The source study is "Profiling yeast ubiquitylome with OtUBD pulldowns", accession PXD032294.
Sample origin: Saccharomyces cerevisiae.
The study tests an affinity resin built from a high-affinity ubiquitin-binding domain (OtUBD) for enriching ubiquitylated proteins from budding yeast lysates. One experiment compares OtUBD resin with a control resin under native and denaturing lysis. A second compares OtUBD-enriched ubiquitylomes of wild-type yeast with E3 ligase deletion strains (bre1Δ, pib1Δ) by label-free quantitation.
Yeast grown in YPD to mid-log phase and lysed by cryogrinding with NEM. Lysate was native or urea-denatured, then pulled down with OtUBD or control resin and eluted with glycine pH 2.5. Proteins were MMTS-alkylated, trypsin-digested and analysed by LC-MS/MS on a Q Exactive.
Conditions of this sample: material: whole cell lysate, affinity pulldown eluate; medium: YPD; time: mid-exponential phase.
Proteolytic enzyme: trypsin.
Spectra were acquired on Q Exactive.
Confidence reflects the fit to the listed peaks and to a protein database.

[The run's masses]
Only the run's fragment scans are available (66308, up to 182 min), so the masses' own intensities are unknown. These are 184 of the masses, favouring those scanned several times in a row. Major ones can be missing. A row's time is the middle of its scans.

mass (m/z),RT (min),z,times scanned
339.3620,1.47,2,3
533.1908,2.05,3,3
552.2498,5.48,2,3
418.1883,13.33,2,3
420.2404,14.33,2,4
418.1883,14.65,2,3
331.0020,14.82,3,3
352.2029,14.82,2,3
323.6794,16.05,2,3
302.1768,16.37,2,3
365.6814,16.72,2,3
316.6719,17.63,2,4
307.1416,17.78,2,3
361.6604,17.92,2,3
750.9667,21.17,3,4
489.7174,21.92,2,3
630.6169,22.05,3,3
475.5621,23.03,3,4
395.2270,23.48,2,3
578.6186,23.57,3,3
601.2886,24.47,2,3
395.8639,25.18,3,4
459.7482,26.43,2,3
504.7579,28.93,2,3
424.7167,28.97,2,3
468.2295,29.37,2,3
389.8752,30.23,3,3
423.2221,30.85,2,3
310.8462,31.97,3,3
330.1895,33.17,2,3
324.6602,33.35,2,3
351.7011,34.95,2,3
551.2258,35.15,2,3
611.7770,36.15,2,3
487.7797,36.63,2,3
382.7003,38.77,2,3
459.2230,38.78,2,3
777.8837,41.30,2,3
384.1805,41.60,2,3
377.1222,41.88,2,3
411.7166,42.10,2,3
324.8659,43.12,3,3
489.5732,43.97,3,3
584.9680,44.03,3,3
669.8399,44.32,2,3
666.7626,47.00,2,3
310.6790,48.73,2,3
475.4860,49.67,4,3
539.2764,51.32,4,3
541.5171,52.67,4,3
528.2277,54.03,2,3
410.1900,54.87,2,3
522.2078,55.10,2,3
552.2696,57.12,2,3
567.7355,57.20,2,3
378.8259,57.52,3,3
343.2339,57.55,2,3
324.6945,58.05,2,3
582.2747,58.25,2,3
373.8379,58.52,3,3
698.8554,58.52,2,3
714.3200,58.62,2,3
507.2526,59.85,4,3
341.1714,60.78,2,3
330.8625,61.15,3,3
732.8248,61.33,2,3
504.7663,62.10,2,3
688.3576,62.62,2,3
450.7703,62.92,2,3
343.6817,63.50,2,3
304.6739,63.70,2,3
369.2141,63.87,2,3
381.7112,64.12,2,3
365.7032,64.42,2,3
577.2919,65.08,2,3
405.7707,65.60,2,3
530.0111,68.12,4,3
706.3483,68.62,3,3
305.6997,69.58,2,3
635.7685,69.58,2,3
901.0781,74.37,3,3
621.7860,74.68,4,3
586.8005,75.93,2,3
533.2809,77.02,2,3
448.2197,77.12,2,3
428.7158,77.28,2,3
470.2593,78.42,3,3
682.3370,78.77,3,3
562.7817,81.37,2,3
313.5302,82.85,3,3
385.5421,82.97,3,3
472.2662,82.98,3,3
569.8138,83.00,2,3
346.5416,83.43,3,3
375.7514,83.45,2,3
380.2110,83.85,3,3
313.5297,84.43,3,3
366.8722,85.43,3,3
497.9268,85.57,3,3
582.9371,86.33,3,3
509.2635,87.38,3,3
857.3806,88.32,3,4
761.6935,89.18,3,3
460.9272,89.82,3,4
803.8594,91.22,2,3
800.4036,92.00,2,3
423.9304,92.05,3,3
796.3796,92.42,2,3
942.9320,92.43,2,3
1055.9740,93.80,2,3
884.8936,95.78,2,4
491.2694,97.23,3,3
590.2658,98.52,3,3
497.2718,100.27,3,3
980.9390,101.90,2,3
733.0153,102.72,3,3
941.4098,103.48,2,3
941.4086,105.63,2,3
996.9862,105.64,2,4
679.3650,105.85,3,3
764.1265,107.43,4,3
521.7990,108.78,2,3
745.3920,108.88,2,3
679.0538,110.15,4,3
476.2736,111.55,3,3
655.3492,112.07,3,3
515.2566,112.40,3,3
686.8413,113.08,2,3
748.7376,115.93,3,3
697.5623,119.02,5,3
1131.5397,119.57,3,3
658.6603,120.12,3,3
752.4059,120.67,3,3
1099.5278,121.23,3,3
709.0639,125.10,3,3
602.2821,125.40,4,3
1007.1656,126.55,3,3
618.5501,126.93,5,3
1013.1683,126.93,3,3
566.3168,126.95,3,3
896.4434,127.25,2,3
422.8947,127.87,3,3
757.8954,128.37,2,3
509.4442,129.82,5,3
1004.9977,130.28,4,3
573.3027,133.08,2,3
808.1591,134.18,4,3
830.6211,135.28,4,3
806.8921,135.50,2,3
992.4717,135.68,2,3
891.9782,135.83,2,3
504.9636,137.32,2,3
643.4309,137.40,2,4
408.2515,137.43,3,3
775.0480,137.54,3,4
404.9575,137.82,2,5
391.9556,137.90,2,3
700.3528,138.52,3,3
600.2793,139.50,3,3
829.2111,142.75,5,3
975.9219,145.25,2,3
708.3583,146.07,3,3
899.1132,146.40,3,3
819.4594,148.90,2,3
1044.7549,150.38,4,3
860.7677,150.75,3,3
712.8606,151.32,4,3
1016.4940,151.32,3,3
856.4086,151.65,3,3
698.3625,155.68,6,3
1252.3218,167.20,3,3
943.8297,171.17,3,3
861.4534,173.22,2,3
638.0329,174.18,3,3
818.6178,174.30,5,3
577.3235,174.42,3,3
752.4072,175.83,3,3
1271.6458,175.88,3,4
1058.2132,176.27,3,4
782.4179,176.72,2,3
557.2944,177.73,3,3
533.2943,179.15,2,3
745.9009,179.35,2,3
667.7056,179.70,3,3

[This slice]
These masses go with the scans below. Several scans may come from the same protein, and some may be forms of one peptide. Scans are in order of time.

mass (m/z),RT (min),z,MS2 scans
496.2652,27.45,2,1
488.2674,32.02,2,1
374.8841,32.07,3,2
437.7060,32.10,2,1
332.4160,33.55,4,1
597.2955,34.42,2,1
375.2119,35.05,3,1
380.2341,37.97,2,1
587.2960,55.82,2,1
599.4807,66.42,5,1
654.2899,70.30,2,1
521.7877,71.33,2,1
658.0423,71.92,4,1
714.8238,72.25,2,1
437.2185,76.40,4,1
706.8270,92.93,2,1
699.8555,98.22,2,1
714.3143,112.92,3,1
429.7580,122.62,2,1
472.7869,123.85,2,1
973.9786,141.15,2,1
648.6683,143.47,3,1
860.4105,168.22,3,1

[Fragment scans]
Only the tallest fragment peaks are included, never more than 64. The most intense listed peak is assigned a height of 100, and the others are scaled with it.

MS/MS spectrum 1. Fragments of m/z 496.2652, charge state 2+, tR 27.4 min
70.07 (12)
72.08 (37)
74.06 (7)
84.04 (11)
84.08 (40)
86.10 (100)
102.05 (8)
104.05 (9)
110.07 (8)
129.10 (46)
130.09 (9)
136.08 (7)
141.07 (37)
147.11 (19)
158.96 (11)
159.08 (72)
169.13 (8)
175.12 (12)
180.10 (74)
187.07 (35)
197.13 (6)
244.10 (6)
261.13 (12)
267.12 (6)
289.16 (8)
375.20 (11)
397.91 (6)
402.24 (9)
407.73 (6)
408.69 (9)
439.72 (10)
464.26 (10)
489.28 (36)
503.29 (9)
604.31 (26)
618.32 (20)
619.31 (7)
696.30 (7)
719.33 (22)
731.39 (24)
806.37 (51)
Fragment assignments:
147.11: y1
375.20: y3
503.29: y4
618.32: y5
731.39: y6
439.72: y7++
261.13: b2
129.10: y1-H2O
130.09: y1-NH3
407.73: y7-CH4SO++
197.13: b2-CH4SO
464.26: parent-CH4SO++
84.08: imm K-NH3
86.10: imm L/I
104.05: imm M
Rank 1: IM[+15.9949]IDKNNK [99%]
From: Nuclear and cytoplasmic polyadenylated RNA-binding protein PUB1 (PUB1, P32588)

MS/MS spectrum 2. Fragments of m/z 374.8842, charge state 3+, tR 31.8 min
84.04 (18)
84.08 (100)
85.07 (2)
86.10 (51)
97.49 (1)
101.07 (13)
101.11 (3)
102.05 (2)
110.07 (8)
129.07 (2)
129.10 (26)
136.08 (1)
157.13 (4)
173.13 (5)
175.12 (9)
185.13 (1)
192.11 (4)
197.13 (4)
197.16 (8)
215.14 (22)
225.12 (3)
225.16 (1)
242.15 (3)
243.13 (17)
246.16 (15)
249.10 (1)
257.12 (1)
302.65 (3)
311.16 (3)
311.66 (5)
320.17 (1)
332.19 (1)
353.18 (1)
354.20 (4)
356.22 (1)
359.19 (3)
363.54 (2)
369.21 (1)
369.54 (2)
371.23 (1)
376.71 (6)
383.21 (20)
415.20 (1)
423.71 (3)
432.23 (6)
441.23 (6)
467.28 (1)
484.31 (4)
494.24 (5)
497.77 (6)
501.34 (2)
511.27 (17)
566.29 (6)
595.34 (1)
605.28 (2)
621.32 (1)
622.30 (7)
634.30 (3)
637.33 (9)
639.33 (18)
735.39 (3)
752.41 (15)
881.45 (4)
Fragment assignments:
175.12: y1
246.16: y2
383.21: y3
192.11: y3++
511.27: y4
639.33: y5
320.17: y5++
752.41: y6
376.71: y6++
881.45: y7
441.23: y7++
497.77: y8++
371.23: b3
484.31: b4
494.24: y4-NH3
622.30: y5-NH3
311.66: y5-NH3++
735.39: y6-NH3
432.23: y7-H2O++
225.16: b2-NH3
354.20: b3-NH3
467.28: b4-NH3
595.34: b5-NH3
101.11: a1
369.21: parent-NH3+++
215.14: int. LE-CO
225.12: int. LE-H2O
242.15: int. IQ
243.13: int. LE
257.12: int. QQ
356.22: int. LEI
84.04: imm E-H2O
84.08: imm K-NH3
86.10: imm L/I
101.07: imm Q
102.05: imm E
110.07: imm H
Rank 1: KLEIQQHAR [99%]
From: Large ribosomal subunit protein eL43A (RPL43A, P0CX25)

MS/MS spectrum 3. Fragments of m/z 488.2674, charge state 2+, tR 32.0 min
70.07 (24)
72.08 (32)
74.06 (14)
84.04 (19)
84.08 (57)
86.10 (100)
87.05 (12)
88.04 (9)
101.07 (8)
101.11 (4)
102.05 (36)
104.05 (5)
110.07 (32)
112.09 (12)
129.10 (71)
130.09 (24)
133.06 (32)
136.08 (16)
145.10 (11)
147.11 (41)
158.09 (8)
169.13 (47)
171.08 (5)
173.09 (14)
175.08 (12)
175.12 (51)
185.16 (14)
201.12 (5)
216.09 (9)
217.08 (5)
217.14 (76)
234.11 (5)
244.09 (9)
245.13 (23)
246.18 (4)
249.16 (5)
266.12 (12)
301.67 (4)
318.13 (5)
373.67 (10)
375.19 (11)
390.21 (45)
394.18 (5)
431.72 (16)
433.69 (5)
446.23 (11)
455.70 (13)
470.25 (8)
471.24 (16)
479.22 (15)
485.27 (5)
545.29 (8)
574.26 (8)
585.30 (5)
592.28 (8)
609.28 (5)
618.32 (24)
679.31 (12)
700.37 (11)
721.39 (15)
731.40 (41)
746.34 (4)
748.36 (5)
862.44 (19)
Against scan 1, the neutral mass is about 16.00 Da lighter. Recurring here: that scan's y1, y3, y5 and y6. Shifted by that mass, divided by the ion's charge: scan 1's b2 to 245.13, y7++ to 431.72.
Fragment assignments:
147.11: y1
375.19: y3
618.32: y5
731.40: y6
862.44: y7
431.72: y7++
245.13: b2
129.10: y1-H2O
130.09: y1-NH3
217.14: a2
84.08: imm K-NH3
86.10: imm L/I
87.05: imm N
88.04: imm D
101.11: imm K
104.05: imm M
Rank 1: IMIDKNNK [99%]
From: Nuclear and cytoplasmic polyadenylated RNA-binding protein PUB1 (PUB1, P32588)

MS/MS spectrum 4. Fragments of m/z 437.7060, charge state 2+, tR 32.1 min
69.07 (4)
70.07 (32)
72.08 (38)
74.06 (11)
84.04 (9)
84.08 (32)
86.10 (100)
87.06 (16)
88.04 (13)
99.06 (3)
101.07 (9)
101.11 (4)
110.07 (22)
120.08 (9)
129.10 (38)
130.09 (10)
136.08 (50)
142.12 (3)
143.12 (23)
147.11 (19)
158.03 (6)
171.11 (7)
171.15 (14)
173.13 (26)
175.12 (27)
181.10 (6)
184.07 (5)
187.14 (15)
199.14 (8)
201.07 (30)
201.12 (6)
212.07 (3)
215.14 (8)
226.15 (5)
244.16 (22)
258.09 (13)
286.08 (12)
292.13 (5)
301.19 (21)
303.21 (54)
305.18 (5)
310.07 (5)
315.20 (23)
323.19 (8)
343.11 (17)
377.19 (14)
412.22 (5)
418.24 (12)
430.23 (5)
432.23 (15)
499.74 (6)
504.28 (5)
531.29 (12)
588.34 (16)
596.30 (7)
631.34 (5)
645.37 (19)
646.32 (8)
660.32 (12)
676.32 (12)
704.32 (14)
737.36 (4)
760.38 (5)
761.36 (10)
Fragment assignments:
147.11: y1
244.16: y2
301.19: y3
432.23: y4
531.29: y5
646.32: y6
129.10: y1-H2O
130.09: y1-NH3
226.15: y2-H2O
212.07: b2-NH3
87.06: a1
70.07: imm P
72.08: imm V
84.08: imm K-NH3
88.04: imm D
101.11: imm K
Rank 1: NNDVMGPK [99%]
From: DER1-like family member protein 1 (DFM1, Q12743)
Apparently also in the isolation window: ITTEDPAK [z=2] - b2 215.14, y3 315.20, y4 430.23, y6 660.32, y7 761.36

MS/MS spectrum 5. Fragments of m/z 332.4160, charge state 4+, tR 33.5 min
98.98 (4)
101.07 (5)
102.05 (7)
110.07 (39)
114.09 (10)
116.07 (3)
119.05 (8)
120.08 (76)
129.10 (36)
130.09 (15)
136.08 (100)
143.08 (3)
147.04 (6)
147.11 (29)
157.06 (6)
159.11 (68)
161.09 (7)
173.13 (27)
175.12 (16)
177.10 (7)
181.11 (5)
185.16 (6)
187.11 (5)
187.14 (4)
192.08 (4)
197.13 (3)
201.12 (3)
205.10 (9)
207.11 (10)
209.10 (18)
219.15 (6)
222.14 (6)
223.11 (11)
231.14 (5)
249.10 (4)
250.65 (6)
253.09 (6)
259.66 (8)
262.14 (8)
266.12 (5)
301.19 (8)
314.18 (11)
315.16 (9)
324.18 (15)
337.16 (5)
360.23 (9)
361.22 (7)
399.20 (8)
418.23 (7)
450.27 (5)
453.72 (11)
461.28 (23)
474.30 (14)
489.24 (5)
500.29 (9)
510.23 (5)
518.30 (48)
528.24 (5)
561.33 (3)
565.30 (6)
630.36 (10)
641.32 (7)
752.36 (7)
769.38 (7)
Fragment assignments:
147.11: y1
262.14: y2
399.20: y3
528.24: y4
641.32: y5
769.38: y6
453.72: y7++
489.24: y8++
187.11: b2
129.10: y1-H2O
130.09: y1-NH3
510.23: y4-H2O
752.36: y6-NH3
159.11: a2
337.16: int. AHQ
101.07: imm Q
102.05: imm E
110.07: imm H
136.08: imm Y
Rank 1: SVYAHQIEHDK [99%]
From: Phospholipid-transporting ATPase NEO1 (NEO1, P40527)

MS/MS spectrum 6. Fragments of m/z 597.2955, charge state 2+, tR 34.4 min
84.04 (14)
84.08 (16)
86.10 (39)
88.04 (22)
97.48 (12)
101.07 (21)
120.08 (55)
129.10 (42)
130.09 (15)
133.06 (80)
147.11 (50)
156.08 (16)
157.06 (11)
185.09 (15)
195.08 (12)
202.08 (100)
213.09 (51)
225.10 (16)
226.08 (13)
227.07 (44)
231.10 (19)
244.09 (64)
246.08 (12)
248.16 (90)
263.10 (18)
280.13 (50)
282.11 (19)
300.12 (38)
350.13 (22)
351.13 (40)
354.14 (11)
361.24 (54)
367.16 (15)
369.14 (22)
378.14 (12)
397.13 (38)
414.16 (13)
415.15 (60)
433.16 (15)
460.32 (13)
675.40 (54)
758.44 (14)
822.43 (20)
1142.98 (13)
Fragment assignments:
147.11: y1
248.16: y2
361.24: y3
460.32: y4
675.40: y6
822.43: y7
244.09: b2
129.10: y1-H2O
130.09: y1-NH3
226.08: b2-H2O
227.07: b2-NH3
354.14: b3-H2O
88.04: a1
84.04: imm Q-NH3
84.08: imm K-NH3
86.10: imm L/I
101.07: imm Q
Rank 1: DQQM[+15.9949]SQVITK [99%]
From: Phospholipid-transporting ATPase NEO1 (NEO1, P40527)

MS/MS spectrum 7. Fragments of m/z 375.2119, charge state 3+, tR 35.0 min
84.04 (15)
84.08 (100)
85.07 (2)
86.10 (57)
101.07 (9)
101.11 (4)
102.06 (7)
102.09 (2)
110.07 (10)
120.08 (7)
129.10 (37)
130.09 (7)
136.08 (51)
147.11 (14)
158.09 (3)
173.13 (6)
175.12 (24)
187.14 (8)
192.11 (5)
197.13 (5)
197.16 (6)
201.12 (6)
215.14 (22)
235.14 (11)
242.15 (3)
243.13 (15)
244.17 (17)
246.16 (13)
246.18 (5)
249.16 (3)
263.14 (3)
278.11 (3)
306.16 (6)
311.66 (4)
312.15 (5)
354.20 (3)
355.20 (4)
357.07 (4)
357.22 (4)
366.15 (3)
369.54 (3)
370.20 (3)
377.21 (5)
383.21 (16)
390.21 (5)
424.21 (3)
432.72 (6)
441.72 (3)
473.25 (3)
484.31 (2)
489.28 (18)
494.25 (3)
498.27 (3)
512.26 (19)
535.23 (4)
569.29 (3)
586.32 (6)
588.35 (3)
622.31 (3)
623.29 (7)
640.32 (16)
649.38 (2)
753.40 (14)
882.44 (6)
Relative to scan 2, this peptide measures about 0.98 Da heavier. The peaks in common include scan 2's b4, y1, y2, y3 and y3++. Shifted by that mass, divided by the ion's charge: scan 2's y4 to 512.26, y5 to 640.32, y6 to 753.40, y6++ to 377.21, y7 to 882.44.
Fragment assignments:
175.12: y1
246.16: y2
383.21: y3
192.11: y3++
512.26: y4
640.32: y5
753.40: y6
377.21: y6++
882.44: y7
441.72: y7++
498.27: y8++
484.31: b4
158.09: y1-NH3
494.25: y4-H2O
623.29: y5-NH3
312.15: y5-NH3++
432.72: y7-H2O++
354.20: b3-NH3
101.11: a1
369.54: parent-NH3+++
84.04: imm E-H2O
84.08: imm K-NH3
86.10: imm L/I
101.07: imm Q
102.06: imm E
110.07: imm H
Rank 1: KLEIQQ[+0.9840]HAR [98%]
From: Large ribosomal subunit protein eL43A (RPL43A, P0CX25)

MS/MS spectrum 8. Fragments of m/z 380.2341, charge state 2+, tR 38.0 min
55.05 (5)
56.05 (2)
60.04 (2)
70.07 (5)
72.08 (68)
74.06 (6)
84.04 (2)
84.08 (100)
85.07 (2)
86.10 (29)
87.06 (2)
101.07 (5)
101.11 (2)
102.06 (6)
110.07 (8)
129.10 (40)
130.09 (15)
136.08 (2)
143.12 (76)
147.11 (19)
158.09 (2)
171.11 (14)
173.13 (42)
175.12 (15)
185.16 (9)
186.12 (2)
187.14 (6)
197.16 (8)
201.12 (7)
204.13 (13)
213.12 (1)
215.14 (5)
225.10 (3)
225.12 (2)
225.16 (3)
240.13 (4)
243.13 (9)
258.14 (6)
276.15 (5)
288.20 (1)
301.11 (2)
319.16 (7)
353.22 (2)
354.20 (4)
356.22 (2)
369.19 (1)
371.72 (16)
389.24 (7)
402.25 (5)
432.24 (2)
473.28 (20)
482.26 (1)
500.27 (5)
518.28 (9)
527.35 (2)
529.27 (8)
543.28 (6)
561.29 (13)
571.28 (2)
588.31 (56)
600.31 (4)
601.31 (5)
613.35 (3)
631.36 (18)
Fragment assignments:
147.11: y1
389.24: y3
171.11: b2
258.14: b3
500.27: b5
613.35: b6
129.10: y1-H2O
130.09: y1-NH3
240.13: b3-H2O
353.22: b4-H2O
482.26: b5-H2O
143.12: a2
371.72: parent-NH3++
356.22: int. LEL
60.04: imm S
84.04: imm E-H2O
84.08: imm K-NH3
86.10: imm L/I
101.11: imm K
102.06: imm E
Rank 1: GLSLELK [55%]; or VASLIEK [5%]
Another sequence also explains some of the peaks.

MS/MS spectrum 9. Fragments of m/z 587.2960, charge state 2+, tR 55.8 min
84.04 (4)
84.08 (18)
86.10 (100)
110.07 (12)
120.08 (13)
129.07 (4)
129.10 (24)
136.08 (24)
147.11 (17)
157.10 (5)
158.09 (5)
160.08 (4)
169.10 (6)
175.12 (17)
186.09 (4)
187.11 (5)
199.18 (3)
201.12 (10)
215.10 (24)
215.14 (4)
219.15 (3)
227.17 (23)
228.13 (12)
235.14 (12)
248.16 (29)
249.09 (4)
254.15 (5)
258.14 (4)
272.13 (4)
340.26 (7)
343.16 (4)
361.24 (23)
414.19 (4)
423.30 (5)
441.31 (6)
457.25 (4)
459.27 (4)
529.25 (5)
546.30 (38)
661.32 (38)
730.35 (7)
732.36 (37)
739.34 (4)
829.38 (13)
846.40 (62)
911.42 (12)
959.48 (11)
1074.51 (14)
Fragment assignments:
175.12: y1
459.27: y4
546.30: y5
661.32: y6
732.36: y7
846.40: y8
959.48: y9
1074.51: y10
215.10: b2
158.09: y1-NH3
272.13: y2-NH3
829.38: y8-NH3
187.11: a2
186.09: int. NA
228.13: int. IN
258.14: int. SAV
343.16: int. DIN
86.10: imm L/I
Rank 1: VDINADSAVNR [99%]
From: Pre-mRNA-splicing ATP-dependent RNA helicase PRP28 (PRP28, P23394)

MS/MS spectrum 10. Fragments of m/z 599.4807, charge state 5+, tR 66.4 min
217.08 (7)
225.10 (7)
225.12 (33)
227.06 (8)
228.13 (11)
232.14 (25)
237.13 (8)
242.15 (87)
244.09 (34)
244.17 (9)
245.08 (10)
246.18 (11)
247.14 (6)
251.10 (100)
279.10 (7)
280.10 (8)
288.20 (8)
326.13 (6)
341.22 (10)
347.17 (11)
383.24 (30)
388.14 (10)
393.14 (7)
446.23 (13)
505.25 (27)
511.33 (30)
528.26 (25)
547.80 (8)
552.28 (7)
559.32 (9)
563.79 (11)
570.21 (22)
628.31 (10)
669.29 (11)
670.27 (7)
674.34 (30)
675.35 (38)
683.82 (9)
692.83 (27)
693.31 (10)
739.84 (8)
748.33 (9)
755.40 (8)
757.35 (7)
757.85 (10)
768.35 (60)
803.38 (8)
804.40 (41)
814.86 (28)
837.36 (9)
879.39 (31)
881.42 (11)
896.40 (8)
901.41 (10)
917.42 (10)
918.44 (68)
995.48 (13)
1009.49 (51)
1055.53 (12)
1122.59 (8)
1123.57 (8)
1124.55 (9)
Fragment assignments:
246.18: y2
383.24: y3
511.33: y4
755.40: y6
1055.53: y8
528.26: y8++
563.79: y9++
628.31: y10++
692.83: y11++
757.35: y12++
814.86: y13++
879.39: y14++
242.15: b2
341.22: b3
1009.49: b9
505.25: b9++
1122.59: b10
683.82: y11-H2O++
748.33: y12-H2O++
225.12: b2-NH3
757.85: y12++ isotope
Rank 1: LQVVSHETDINEDEEEAHYEDKHVK [99%]
From: Lysine-specific permease (LYP1, P32487)

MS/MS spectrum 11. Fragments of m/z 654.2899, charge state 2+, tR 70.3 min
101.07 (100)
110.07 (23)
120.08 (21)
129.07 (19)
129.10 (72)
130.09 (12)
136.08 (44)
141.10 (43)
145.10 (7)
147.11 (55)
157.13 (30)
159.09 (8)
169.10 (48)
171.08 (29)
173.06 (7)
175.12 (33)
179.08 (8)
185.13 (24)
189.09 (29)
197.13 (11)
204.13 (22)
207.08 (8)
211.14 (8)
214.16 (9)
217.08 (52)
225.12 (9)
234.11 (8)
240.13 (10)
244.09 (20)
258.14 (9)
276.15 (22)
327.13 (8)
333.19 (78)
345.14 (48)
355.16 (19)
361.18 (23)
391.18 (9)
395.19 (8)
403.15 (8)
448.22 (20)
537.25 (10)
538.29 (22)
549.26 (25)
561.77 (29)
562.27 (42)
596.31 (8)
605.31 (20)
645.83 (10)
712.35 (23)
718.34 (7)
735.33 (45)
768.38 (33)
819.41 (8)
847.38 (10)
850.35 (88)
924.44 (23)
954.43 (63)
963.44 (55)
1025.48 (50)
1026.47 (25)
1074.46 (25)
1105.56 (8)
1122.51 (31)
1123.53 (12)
Fragment assignments:
147.11: y1
333.19: y2
448.22: y3
549.26: y4
735.33: y6
850.35: y7
963.44: y8
217.08: b2
345.14: b3
129.10: y1-H2O
130.09: y1-NH3
537.25: y9-H2O++
327.13: b3-H2O
189.09: a2
101.07: imm Q
159.09: imm W
Rank 1: TDQLDGETDWK [99%]
From: Phospholipid-transporting ATPase NEO1 (NEO1, P40527)

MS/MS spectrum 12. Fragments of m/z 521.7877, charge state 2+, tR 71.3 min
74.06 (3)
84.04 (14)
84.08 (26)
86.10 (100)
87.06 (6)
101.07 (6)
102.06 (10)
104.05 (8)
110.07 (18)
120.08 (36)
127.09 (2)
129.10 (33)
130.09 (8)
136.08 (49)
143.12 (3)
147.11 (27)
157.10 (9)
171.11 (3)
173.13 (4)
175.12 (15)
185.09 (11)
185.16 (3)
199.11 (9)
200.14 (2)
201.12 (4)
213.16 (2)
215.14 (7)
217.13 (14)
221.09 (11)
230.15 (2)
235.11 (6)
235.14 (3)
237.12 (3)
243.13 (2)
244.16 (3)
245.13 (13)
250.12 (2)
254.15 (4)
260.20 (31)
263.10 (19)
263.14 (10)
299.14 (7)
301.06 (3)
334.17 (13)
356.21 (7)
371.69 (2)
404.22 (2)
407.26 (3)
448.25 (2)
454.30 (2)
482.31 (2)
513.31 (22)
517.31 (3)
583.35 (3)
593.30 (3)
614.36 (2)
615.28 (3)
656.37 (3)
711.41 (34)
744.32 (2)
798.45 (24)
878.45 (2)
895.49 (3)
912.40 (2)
Fragment assignments:
175.12: y1
513.31: y4
614.36: y5
711.41: y6
356.21: y6++
798.45: y7
895.49: y8
448.25: y8++
245.13: b2
217.13: a2
74.06: imm T
84.04: imm Q-NH3
86.10: imm L/I
101.07: imm Q
120.08: imm F
Rank 1: FPSPTPIQR [99%]
From: Pre-mRNA-splicing ATP-dependent RNA helicase PRP28 (PRP28, P23394)

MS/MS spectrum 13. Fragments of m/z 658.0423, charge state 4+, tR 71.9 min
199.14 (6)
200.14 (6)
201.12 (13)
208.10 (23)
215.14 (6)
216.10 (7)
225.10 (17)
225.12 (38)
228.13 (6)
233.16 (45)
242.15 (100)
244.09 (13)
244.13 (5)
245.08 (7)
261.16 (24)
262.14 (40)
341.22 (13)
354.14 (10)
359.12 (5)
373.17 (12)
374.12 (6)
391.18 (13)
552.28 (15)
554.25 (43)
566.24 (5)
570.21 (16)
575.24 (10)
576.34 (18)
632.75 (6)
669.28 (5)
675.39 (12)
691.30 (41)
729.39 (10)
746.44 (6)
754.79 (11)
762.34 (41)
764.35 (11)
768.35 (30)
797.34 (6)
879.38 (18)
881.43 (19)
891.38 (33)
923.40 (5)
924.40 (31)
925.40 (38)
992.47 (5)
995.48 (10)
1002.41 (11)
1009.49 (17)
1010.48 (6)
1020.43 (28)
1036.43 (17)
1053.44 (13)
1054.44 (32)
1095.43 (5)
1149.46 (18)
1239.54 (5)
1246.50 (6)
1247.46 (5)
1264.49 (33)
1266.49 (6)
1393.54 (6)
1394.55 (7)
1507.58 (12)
Against scan 10, this peptide measures about 364.23 Da lighter. The peaks in common include that scan's b2, b3 and b9. Moved by the same mass, divided by the ion's charge: scan 10's y6 to 391.18 (y3 here), y8 to 691.30 (y5 here), y12++ to 575.24 (y9++ here), y13++ to 632.75 (y10++ here).
Fragment assignments:
262.14: y2
391.18: y3
554.25: y4
691.30: y5
762.34: y6
891.38: y7
1020.43: y8
1149.46: y9
575.24: y9++
1264.49: y10
632.75: y10++
1393.54: y11
1507.58: y12
242.15: b2
341.22: b3
1009.49: b9
244.13: y2-H2O
373.17: y3-H2O
1002.41: y8-H2O
566.24: y9-H2O++
1247.46: y10-NH3
225.12: b2-NH3
992.47: b9-NH3
925.40: b16-H2O++
199.14: int. VV
200.14: int. QV-CO
216.10: int. NE-CO
225.10: int. SH
228.13: int. QV
244.09: int. NE
245.08: int. ED
354.14: int. SHE
359.12: int. NED
374.12: int. EDE
1394.55: y11 isotope
Rank 1: LQVVSHETDINEDEEEAHYEDK [99%]
From: Lysine-specific permease (LYP1, P32487)

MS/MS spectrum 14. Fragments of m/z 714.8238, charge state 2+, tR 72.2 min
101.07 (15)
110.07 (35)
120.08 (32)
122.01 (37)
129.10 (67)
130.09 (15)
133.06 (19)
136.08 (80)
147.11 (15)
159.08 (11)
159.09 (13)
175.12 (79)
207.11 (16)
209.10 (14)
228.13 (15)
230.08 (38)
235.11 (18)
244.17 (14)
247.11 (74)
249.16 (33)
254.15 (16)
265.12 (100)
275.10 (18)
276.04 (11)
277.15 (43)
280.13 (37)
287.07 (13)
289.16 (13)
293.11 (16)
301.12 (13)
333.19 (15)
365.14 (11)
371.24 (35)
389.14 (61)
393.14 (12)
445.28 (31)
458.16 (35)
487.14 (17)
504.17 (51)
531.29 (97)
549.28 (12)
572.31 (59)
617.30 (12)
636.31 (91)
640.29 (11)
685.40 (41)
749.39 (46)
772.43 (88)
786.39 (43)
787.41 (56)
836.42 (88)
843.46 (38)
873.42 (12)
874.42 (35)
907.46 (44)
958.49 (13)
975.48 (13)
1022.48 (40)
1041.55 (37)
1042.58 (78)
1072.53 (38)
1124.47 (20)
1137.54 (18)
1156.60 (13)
Fragment assignments:
175.12: y1
289.16: y2
549.28: y4
636.31: y5
749.39: y6
836.42: y7
907.46: y8
1022.48: y9
293.11: b2
572.31: y5-CH4SO
685.40: y6-CH4SO
772.43: y7-CH4SO
958.49: y9-CH4SO
1072.53: y10-CH4SO
275.10: b2-H2O
389.14: b3-H2O
504.17: b4-H2O
265.12: a2
301.12: int. NDA
393.14: int. YND
136.08: imm Y
Rank 1: EYNDASLSM[+15.9949]LNR [99%]
From: Phospholipid-transporting ATPase NEO1 (NEO1, P40527)

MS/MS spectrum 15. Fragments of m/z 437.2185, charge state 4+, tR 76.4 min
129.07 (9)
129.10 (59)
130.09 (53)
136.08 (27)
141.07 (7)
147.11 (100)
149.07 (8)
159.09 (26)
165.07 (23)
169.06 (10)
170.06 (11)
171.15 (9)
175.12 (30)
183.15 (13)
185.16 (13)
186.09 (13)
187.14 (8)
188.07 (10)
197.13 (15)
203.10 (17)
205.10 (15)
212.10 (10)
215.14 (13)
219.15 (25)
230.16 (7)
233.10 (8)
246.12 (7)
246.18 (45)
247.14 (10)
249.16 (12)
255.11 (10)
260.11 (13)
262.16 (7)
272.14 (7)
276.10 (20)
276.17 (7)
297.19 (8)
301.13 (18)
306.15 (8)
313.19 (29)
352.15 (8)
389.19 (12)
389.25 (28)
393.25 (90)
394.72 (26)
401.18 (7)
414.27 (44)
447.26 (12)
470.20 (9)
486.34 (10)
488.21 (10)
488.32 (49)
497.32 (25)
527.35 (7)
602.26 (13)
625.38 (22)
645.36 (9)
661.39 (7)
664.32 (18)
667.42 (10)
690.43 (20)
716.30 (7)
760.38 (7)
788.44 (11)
Fragment assignments:
175.12: y1
276.17: y2
389.25: y3
488.32: y4
625.38: y5
313.19: y5++
788.44: y6
394.72: y6++
272.14: b2
401.18: b3
488.21: b4
602.26: b5
716.30: b6
255.11: b2-NH3
470.20: b4-H2O
136.08: imm Y
Rank 1: DRESNNELYHVITR [99%]
From: Phospholipid-transporting ATPase NEO1 (NEO1, P40527)

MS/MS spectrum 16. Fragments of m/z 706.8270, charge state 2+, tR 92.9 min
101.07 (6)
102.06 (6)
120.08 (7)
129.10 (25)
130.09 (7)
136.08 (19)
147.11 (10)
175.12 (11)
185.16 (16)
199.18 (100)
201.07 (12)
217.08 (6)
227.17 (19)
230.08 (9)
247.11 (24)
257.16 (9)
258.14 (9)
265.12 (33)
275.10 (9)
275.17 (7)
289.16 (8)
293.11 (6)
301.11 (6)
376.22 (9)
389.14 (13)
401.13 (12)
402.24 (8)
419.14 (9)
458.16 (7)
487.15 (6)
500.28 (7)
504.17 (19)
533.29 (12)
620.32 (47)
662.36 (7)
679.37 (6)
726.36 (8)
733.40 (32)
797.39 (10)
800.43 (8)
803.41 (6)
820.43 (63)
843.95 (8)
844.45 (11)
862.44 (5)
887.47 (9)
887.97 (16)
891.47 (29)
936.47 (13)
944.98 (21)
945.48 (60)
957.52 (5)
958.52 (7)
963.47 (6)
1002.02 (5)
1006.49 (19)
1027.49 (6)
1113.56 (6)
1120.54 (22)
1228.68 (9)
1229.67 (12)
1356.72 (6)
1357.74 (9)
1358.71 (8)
Relative to scan 14, this peptide measures about 15.99 Da lighter. The peaks in common include that scan's b2, y1 and y2. Moved by the same mass: scan 14's y4 to 533.29, y5 to 620.32, y6 to 733.40, y7 to 820.43, y8 to 891.47.
Fragment assignments:
175.12: y1
289.16: y2
402.24: y3
533.29: y4
620.32: y5
733.40: y6
820.43: y7
891.47: y8
1006.49: y9
1120.54: y10
293.11: b2
803.41: y7-NH3
275.10: b2-H2O
389.14: b3-H2O
504.17: b4-H2O
102.06: a1
265.12: a2
301.11: int. NDA
136.08: imm Y
Rank 1: EYNDASLSMLNR [99%]
From: Phospholipid-transporting ATPase NEO1 (NEO1, P40527)

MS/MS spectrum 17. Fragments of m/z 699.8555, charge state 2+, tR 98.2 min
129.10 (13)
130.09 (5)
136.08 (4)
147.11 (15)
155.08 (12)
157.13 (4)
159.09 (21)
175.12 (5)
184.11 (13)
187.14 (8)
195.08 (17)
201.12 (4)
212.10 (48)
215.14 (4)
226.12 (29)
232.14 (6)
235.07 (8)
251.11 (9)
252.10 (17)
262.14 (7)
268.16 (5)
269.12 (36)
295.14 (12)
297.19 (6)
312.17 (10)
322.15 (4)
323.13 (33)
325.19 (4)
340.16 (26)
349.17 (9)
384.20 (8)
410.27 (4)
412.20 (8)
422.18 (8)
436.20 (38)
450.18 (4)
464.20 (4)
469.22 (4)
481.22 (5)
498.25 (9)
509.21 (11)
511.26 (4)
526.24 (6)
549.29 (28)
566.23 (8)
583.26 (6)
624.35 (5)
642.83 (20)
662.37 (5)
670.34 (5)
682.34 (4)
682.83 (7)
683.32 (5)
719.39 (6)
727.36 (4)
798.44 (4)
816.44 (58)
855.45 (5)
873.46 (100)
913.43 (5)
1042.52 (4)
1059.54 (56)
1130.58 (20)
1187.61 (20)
Fragment assignments:
147.11: y1
262.14: y2
349.17: y3
436.20: y4
549.29: y5
662.37: y6
719.39: y7
816.44: y8
873.46: y9
1059.54: y10
1130.58: y11
1187.61: y12
642.83: y13++
212.10: b2
269.12: b3
340.16: b4
526.24: b5
583.26: b6
129.10: y1-H2O
130.09: y1-NH3
798.44: y8-H2O
855.45: y9-H2O
1042.52: y10-NH3
195.08: b2-NH3
251.11: b3-H2O
252.10: b3-NH3
322.15: b4-H2O
323.13: b4-NH3
509.21: b5-NH3
566.23: b6-NH3
184.11: a2
312.17: a4
498.25: a5
155.08: int. PG
201.12: int. IS
226.12: int. PGA
268.16: int. PGI
325.19: int. GPGI
412.20: int. PGAW
469.22: int. PGAWG
159.09: imm W
Rank 1: NPGAWGPGIISSDK [99%]
From: Lysine-specific permease (LYP1, P32487) (or a close relative)

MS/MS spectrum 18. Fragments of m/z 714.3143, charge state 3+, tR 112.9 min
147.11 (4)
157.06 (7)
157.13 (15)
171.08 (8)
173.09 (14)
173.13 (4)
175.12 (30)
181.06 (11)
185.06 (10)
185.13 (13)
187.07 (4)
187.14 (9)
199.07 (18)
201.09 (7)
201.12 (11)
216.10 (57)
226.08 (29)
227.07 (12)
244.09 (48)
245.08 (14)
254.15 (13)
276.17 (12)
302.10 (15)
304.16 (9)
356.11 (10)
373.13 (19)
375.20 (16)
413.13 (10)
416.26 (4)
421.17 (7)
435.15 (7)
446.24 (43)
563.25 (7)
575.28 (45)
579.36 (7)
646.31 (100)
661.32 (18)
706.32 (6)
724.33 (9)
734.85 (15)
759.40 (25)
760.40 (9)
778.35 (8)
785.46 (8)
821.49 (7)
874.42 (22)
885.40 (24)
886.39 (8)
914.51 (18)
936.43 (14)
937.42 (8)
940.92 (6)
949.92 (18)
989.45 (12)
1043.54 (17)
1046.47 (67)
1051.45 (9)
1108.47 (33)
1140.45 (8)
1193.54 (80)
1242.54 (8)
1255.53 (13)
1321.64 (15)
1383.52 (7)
Fragment assignments: none made
Rank 1: none found

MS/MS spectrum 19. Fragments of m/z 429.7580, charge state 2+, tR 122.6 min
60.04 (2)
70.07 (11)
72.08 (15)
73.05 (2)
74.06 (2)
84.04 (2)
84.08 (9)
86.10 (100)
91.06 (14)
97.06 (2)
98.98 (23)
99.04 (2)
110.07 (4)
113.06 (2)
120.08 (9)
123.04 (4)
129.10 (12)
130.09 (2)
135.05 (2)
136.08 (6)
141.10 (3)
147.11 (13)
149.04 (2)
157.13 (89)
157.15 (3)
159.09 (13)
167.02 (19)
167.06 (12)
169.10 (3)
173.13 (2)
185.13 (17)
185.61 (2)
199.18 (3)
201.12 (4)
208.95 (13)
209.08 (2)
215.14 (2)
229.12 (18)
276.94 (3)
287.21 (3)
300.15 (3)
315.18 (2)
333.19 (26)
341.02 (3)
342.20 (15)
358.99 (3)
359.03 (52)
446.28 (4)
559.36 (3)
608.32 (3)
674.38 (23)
Fragment assignments:
147.11: y1
333.19: y2
446.28: y3
559.36: y4
674.38: y5
185.13: b2
300.15: b3
129.10: y1-H2O
130.09: y1-NH3
157.13: a2
201.12: int. ID-CO
229.12: int. ID
342.20: int. IDL
84.08: imm K-NH3
86.10: imm L/I
159.09: imm W
Rank 1: AIDLLWK [98%]
From: Pre-mRNA-splicing ATP-dependent RNA helicase PRP28 (PRP28, P23394)

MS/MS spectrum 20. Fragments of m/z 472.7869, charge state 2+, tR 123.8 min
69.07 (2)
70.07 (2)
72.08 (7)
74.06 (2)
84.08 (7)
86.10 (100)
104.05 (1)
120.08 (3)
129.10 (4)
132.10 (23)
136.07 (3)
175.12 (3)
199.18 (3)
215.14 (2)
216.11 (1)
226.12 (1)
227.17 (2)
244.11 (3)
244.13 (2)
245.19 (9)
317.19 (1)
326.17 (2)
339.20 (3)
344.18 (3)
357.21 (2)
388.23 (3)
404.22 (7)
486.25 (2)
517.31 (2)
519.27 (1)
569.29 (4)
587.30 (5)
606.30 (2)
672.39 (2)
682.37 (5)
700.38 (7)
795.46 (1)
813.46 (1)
Fragment assignments:
132.10: y1
245.19: y2
244.13: b2
357.21: b3
486.25: b4
587.30: b5
700.38: b6
813.46: b7
227.17: y2-H2O
226.12: b2-H2O
339.20: b3-H2O
569.29: b5-H2O
682.37: b6-H2O
795.46: b7-H2O
672.39: a6
215.14: int. TL
326.17: int. IET-H2O
344.18: int. IET
74.06: imm T
84.08: imm K-NH3
86.10: imm L/I
Rank 1: DKIETLLI [99%]
From: 13 kDa ribonucleoprotein-associated protein (SNU13, P39990)

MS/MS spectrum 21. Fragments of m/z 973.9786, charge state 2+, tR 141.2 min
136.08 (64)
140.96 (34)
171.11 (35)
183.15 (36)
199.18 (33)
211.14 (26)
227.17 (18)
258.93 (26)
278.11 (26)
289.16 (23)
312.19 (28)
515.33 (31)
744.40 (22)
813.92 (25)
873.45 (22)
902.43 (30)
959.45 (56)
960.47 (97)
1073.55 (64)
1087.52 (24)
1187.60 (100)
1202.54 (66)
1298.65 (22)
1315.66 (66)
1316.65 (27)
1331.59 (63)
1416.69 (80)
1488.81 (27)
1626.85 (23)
Fragment assignments:
289.16: y2
515.33: y4
744.40: y6
873.45: y7
960.47: y8
1073.55: y9
1187.60: y10
1315.66: y11
1416.69: y12
1626.85: y14
813.92: y14++
171.11: b2
1202.54: b11
1298.65: y11-NH3
183.15: int. PL-CO
199.18: int. LI-CO
211.14: int. PL
227.17: int. LI
312.19: int. PLT
Rank 1: VAC[+45.9877]PLTQNLSENDLINR selected as M+1 [99%]
From: Phospholipid-transporting ATPase NEO1 (NEO1, P40527)

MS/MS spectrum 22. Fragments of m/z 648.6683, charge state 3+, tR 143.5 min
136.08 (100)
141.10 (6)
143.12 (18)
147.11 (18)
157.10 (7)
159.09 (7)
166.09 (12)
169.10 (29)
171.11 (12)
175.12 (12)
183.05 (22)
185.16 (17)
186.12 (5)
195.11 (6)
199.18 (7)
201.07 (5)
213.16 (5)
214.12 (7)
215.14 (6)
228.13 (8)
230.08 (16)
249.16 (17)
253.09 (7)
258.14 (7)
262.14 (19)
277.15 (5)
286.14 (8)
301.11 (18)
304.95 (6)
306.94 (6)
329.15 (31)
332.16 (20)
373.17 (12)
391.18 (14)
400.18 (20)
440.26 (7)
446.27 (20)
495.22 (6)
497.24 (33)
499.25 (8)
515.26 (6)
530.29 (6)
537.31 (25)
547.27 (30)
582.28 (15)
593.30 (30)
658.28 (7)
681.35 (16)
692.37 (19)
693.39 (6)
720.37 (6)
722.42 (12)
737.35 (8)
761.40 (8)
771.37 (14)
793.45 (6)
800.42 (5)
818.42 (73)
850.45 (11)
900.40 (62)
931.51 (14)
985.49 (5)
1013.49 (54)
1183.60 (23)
Fragment assignments:
147.11: y1
262.14: y2
391.18: y3
547.27: y5
761.40: y7
818.42: y8
931.51: y9
277.15: b2
658.28: b5
771.37: b6
900.40: b7
1013.49: b8
1183.60: b10
373.17: y3-H2O
800.42: y8-H2O
692.37: y13-H2O++
249.16: a2
985.49: a8
143.12: int. LG-CO
157.10: int. GV
171.11: int. LG
215.14: int. LT
253.09: int. HD
258.14: int. TGV
286.14: int. GVE
495.22: int. LEHD
136.08: imm Y
Rank 1: YLEHDLELLGLTGVEDK [99%]
From: Phospholipid-transporting ATPase NEO1 (NEO1, P40527)

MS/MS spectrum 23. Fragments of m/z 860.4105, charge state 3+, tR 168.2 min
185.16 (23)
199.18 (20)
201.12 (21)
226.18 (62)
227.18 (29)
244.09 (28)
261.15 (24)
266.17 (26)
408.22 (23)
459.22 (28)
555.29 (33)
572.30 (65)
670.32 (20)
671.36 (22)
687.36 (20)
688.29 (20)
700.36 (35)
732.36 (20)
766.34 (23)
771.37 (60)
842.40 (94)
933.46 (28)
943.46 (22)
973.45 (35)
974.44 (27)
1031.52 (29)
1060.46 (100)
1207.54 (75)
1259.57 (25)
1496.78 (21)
Fragment assignments:
261.15: y2
408.22: y3
555.29: y4
670.32: y5
771.37: y6
842.40: y7
973.45: y8
1060.46: y9
1207.54: y10
459.22: b5
572.30: b6
671.36: b7
1031.52: b11
1259.57: b13
766.34: y13-NH3++
201.12: int. LS
Rank 1: SGLSNIVGTDSNNLFSMATDFFNK [99%]
From: Auxilin-like clathrin uncoating factor SWA2 (SWA2, Q06677)

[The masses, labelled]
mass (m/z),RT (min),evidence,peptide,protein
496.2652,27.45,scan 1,IM[+15.9949]IDKNNK,PUB1
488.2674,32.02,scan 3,IMIDKNNK,PUB1
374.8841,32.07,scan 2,KLEIQQHAR,RPL43A
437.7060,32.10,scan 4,NNDVMGPK,DFM1
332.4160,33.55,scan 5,SVYAHQIEHDK,NEO1
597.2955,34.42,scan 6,DQQM[+15.9949]SQVITK,NEO1
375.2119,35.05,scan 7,KLEIQQ[+0.9840]HAR,RPL43A
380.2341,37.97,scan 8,GLSLELK (uncertain),-
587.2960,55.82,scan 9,VDINADSAVNR,PRP28
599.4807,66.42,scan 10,LQVVSHETDINEDEEEAHYEDKHVK,LYP1
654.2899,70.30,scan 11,TDQLDGETDWK,NEO1
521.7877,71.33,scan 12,FPSPTPIQR,PRP28
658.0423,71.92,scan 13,LQVVSHETDINEDEEEAHYEDK,LYP1
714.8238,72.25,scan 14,EYNDASLSM[+15.9949]LNR,NEO1
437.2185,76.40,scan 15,DRESNNELYHVITR,NEO1
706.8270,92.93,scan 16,EYNDASLSMLNR,NEO1
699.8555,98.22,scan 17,NPGAWGPGIISSDK,LYP1 (or a close relative)
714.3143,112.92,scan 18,unassigned,-
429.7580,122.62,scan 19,AIDLLWK,PRP28
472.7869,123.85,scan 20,DKIETLLI,SNU13
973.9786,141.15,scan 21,VAC[+45.9877]PLTQNLSENDLINR selected as M+1,NEO1
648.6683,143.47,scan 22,YLEHDLELLGLTGVEDK,NEO1
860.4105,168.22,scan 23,SGLSNIVGTDSNNLFSMATDFFNK,SWA2

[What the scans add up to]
- Scans 5, 6, 11, 14, 15, 16, 21 and 22: 7 peptides of Phospholipid-transporting ATPase NEO1 (NEO1, P40527). These scans cover residues 248-261, 304-314, 317-333, 468-478 and 713-751 of its 1151 residues.
- Scans 9, 12 and 19: 3 peptides of Pre-mRNA-splicing ATP-dependent RNA helicase PRP28 (PRP28, P23394). These scans cover residues 115-121, 194-202 and 362-372 of its 588 residues.
- Scans 10, 13 and 17: 3 peptides of Lysine-specific permease (LYP1, P32487). These scans cover residues 83-107 and 287-300 of its 611 residues. 1 of the peptides could also come from a close relative.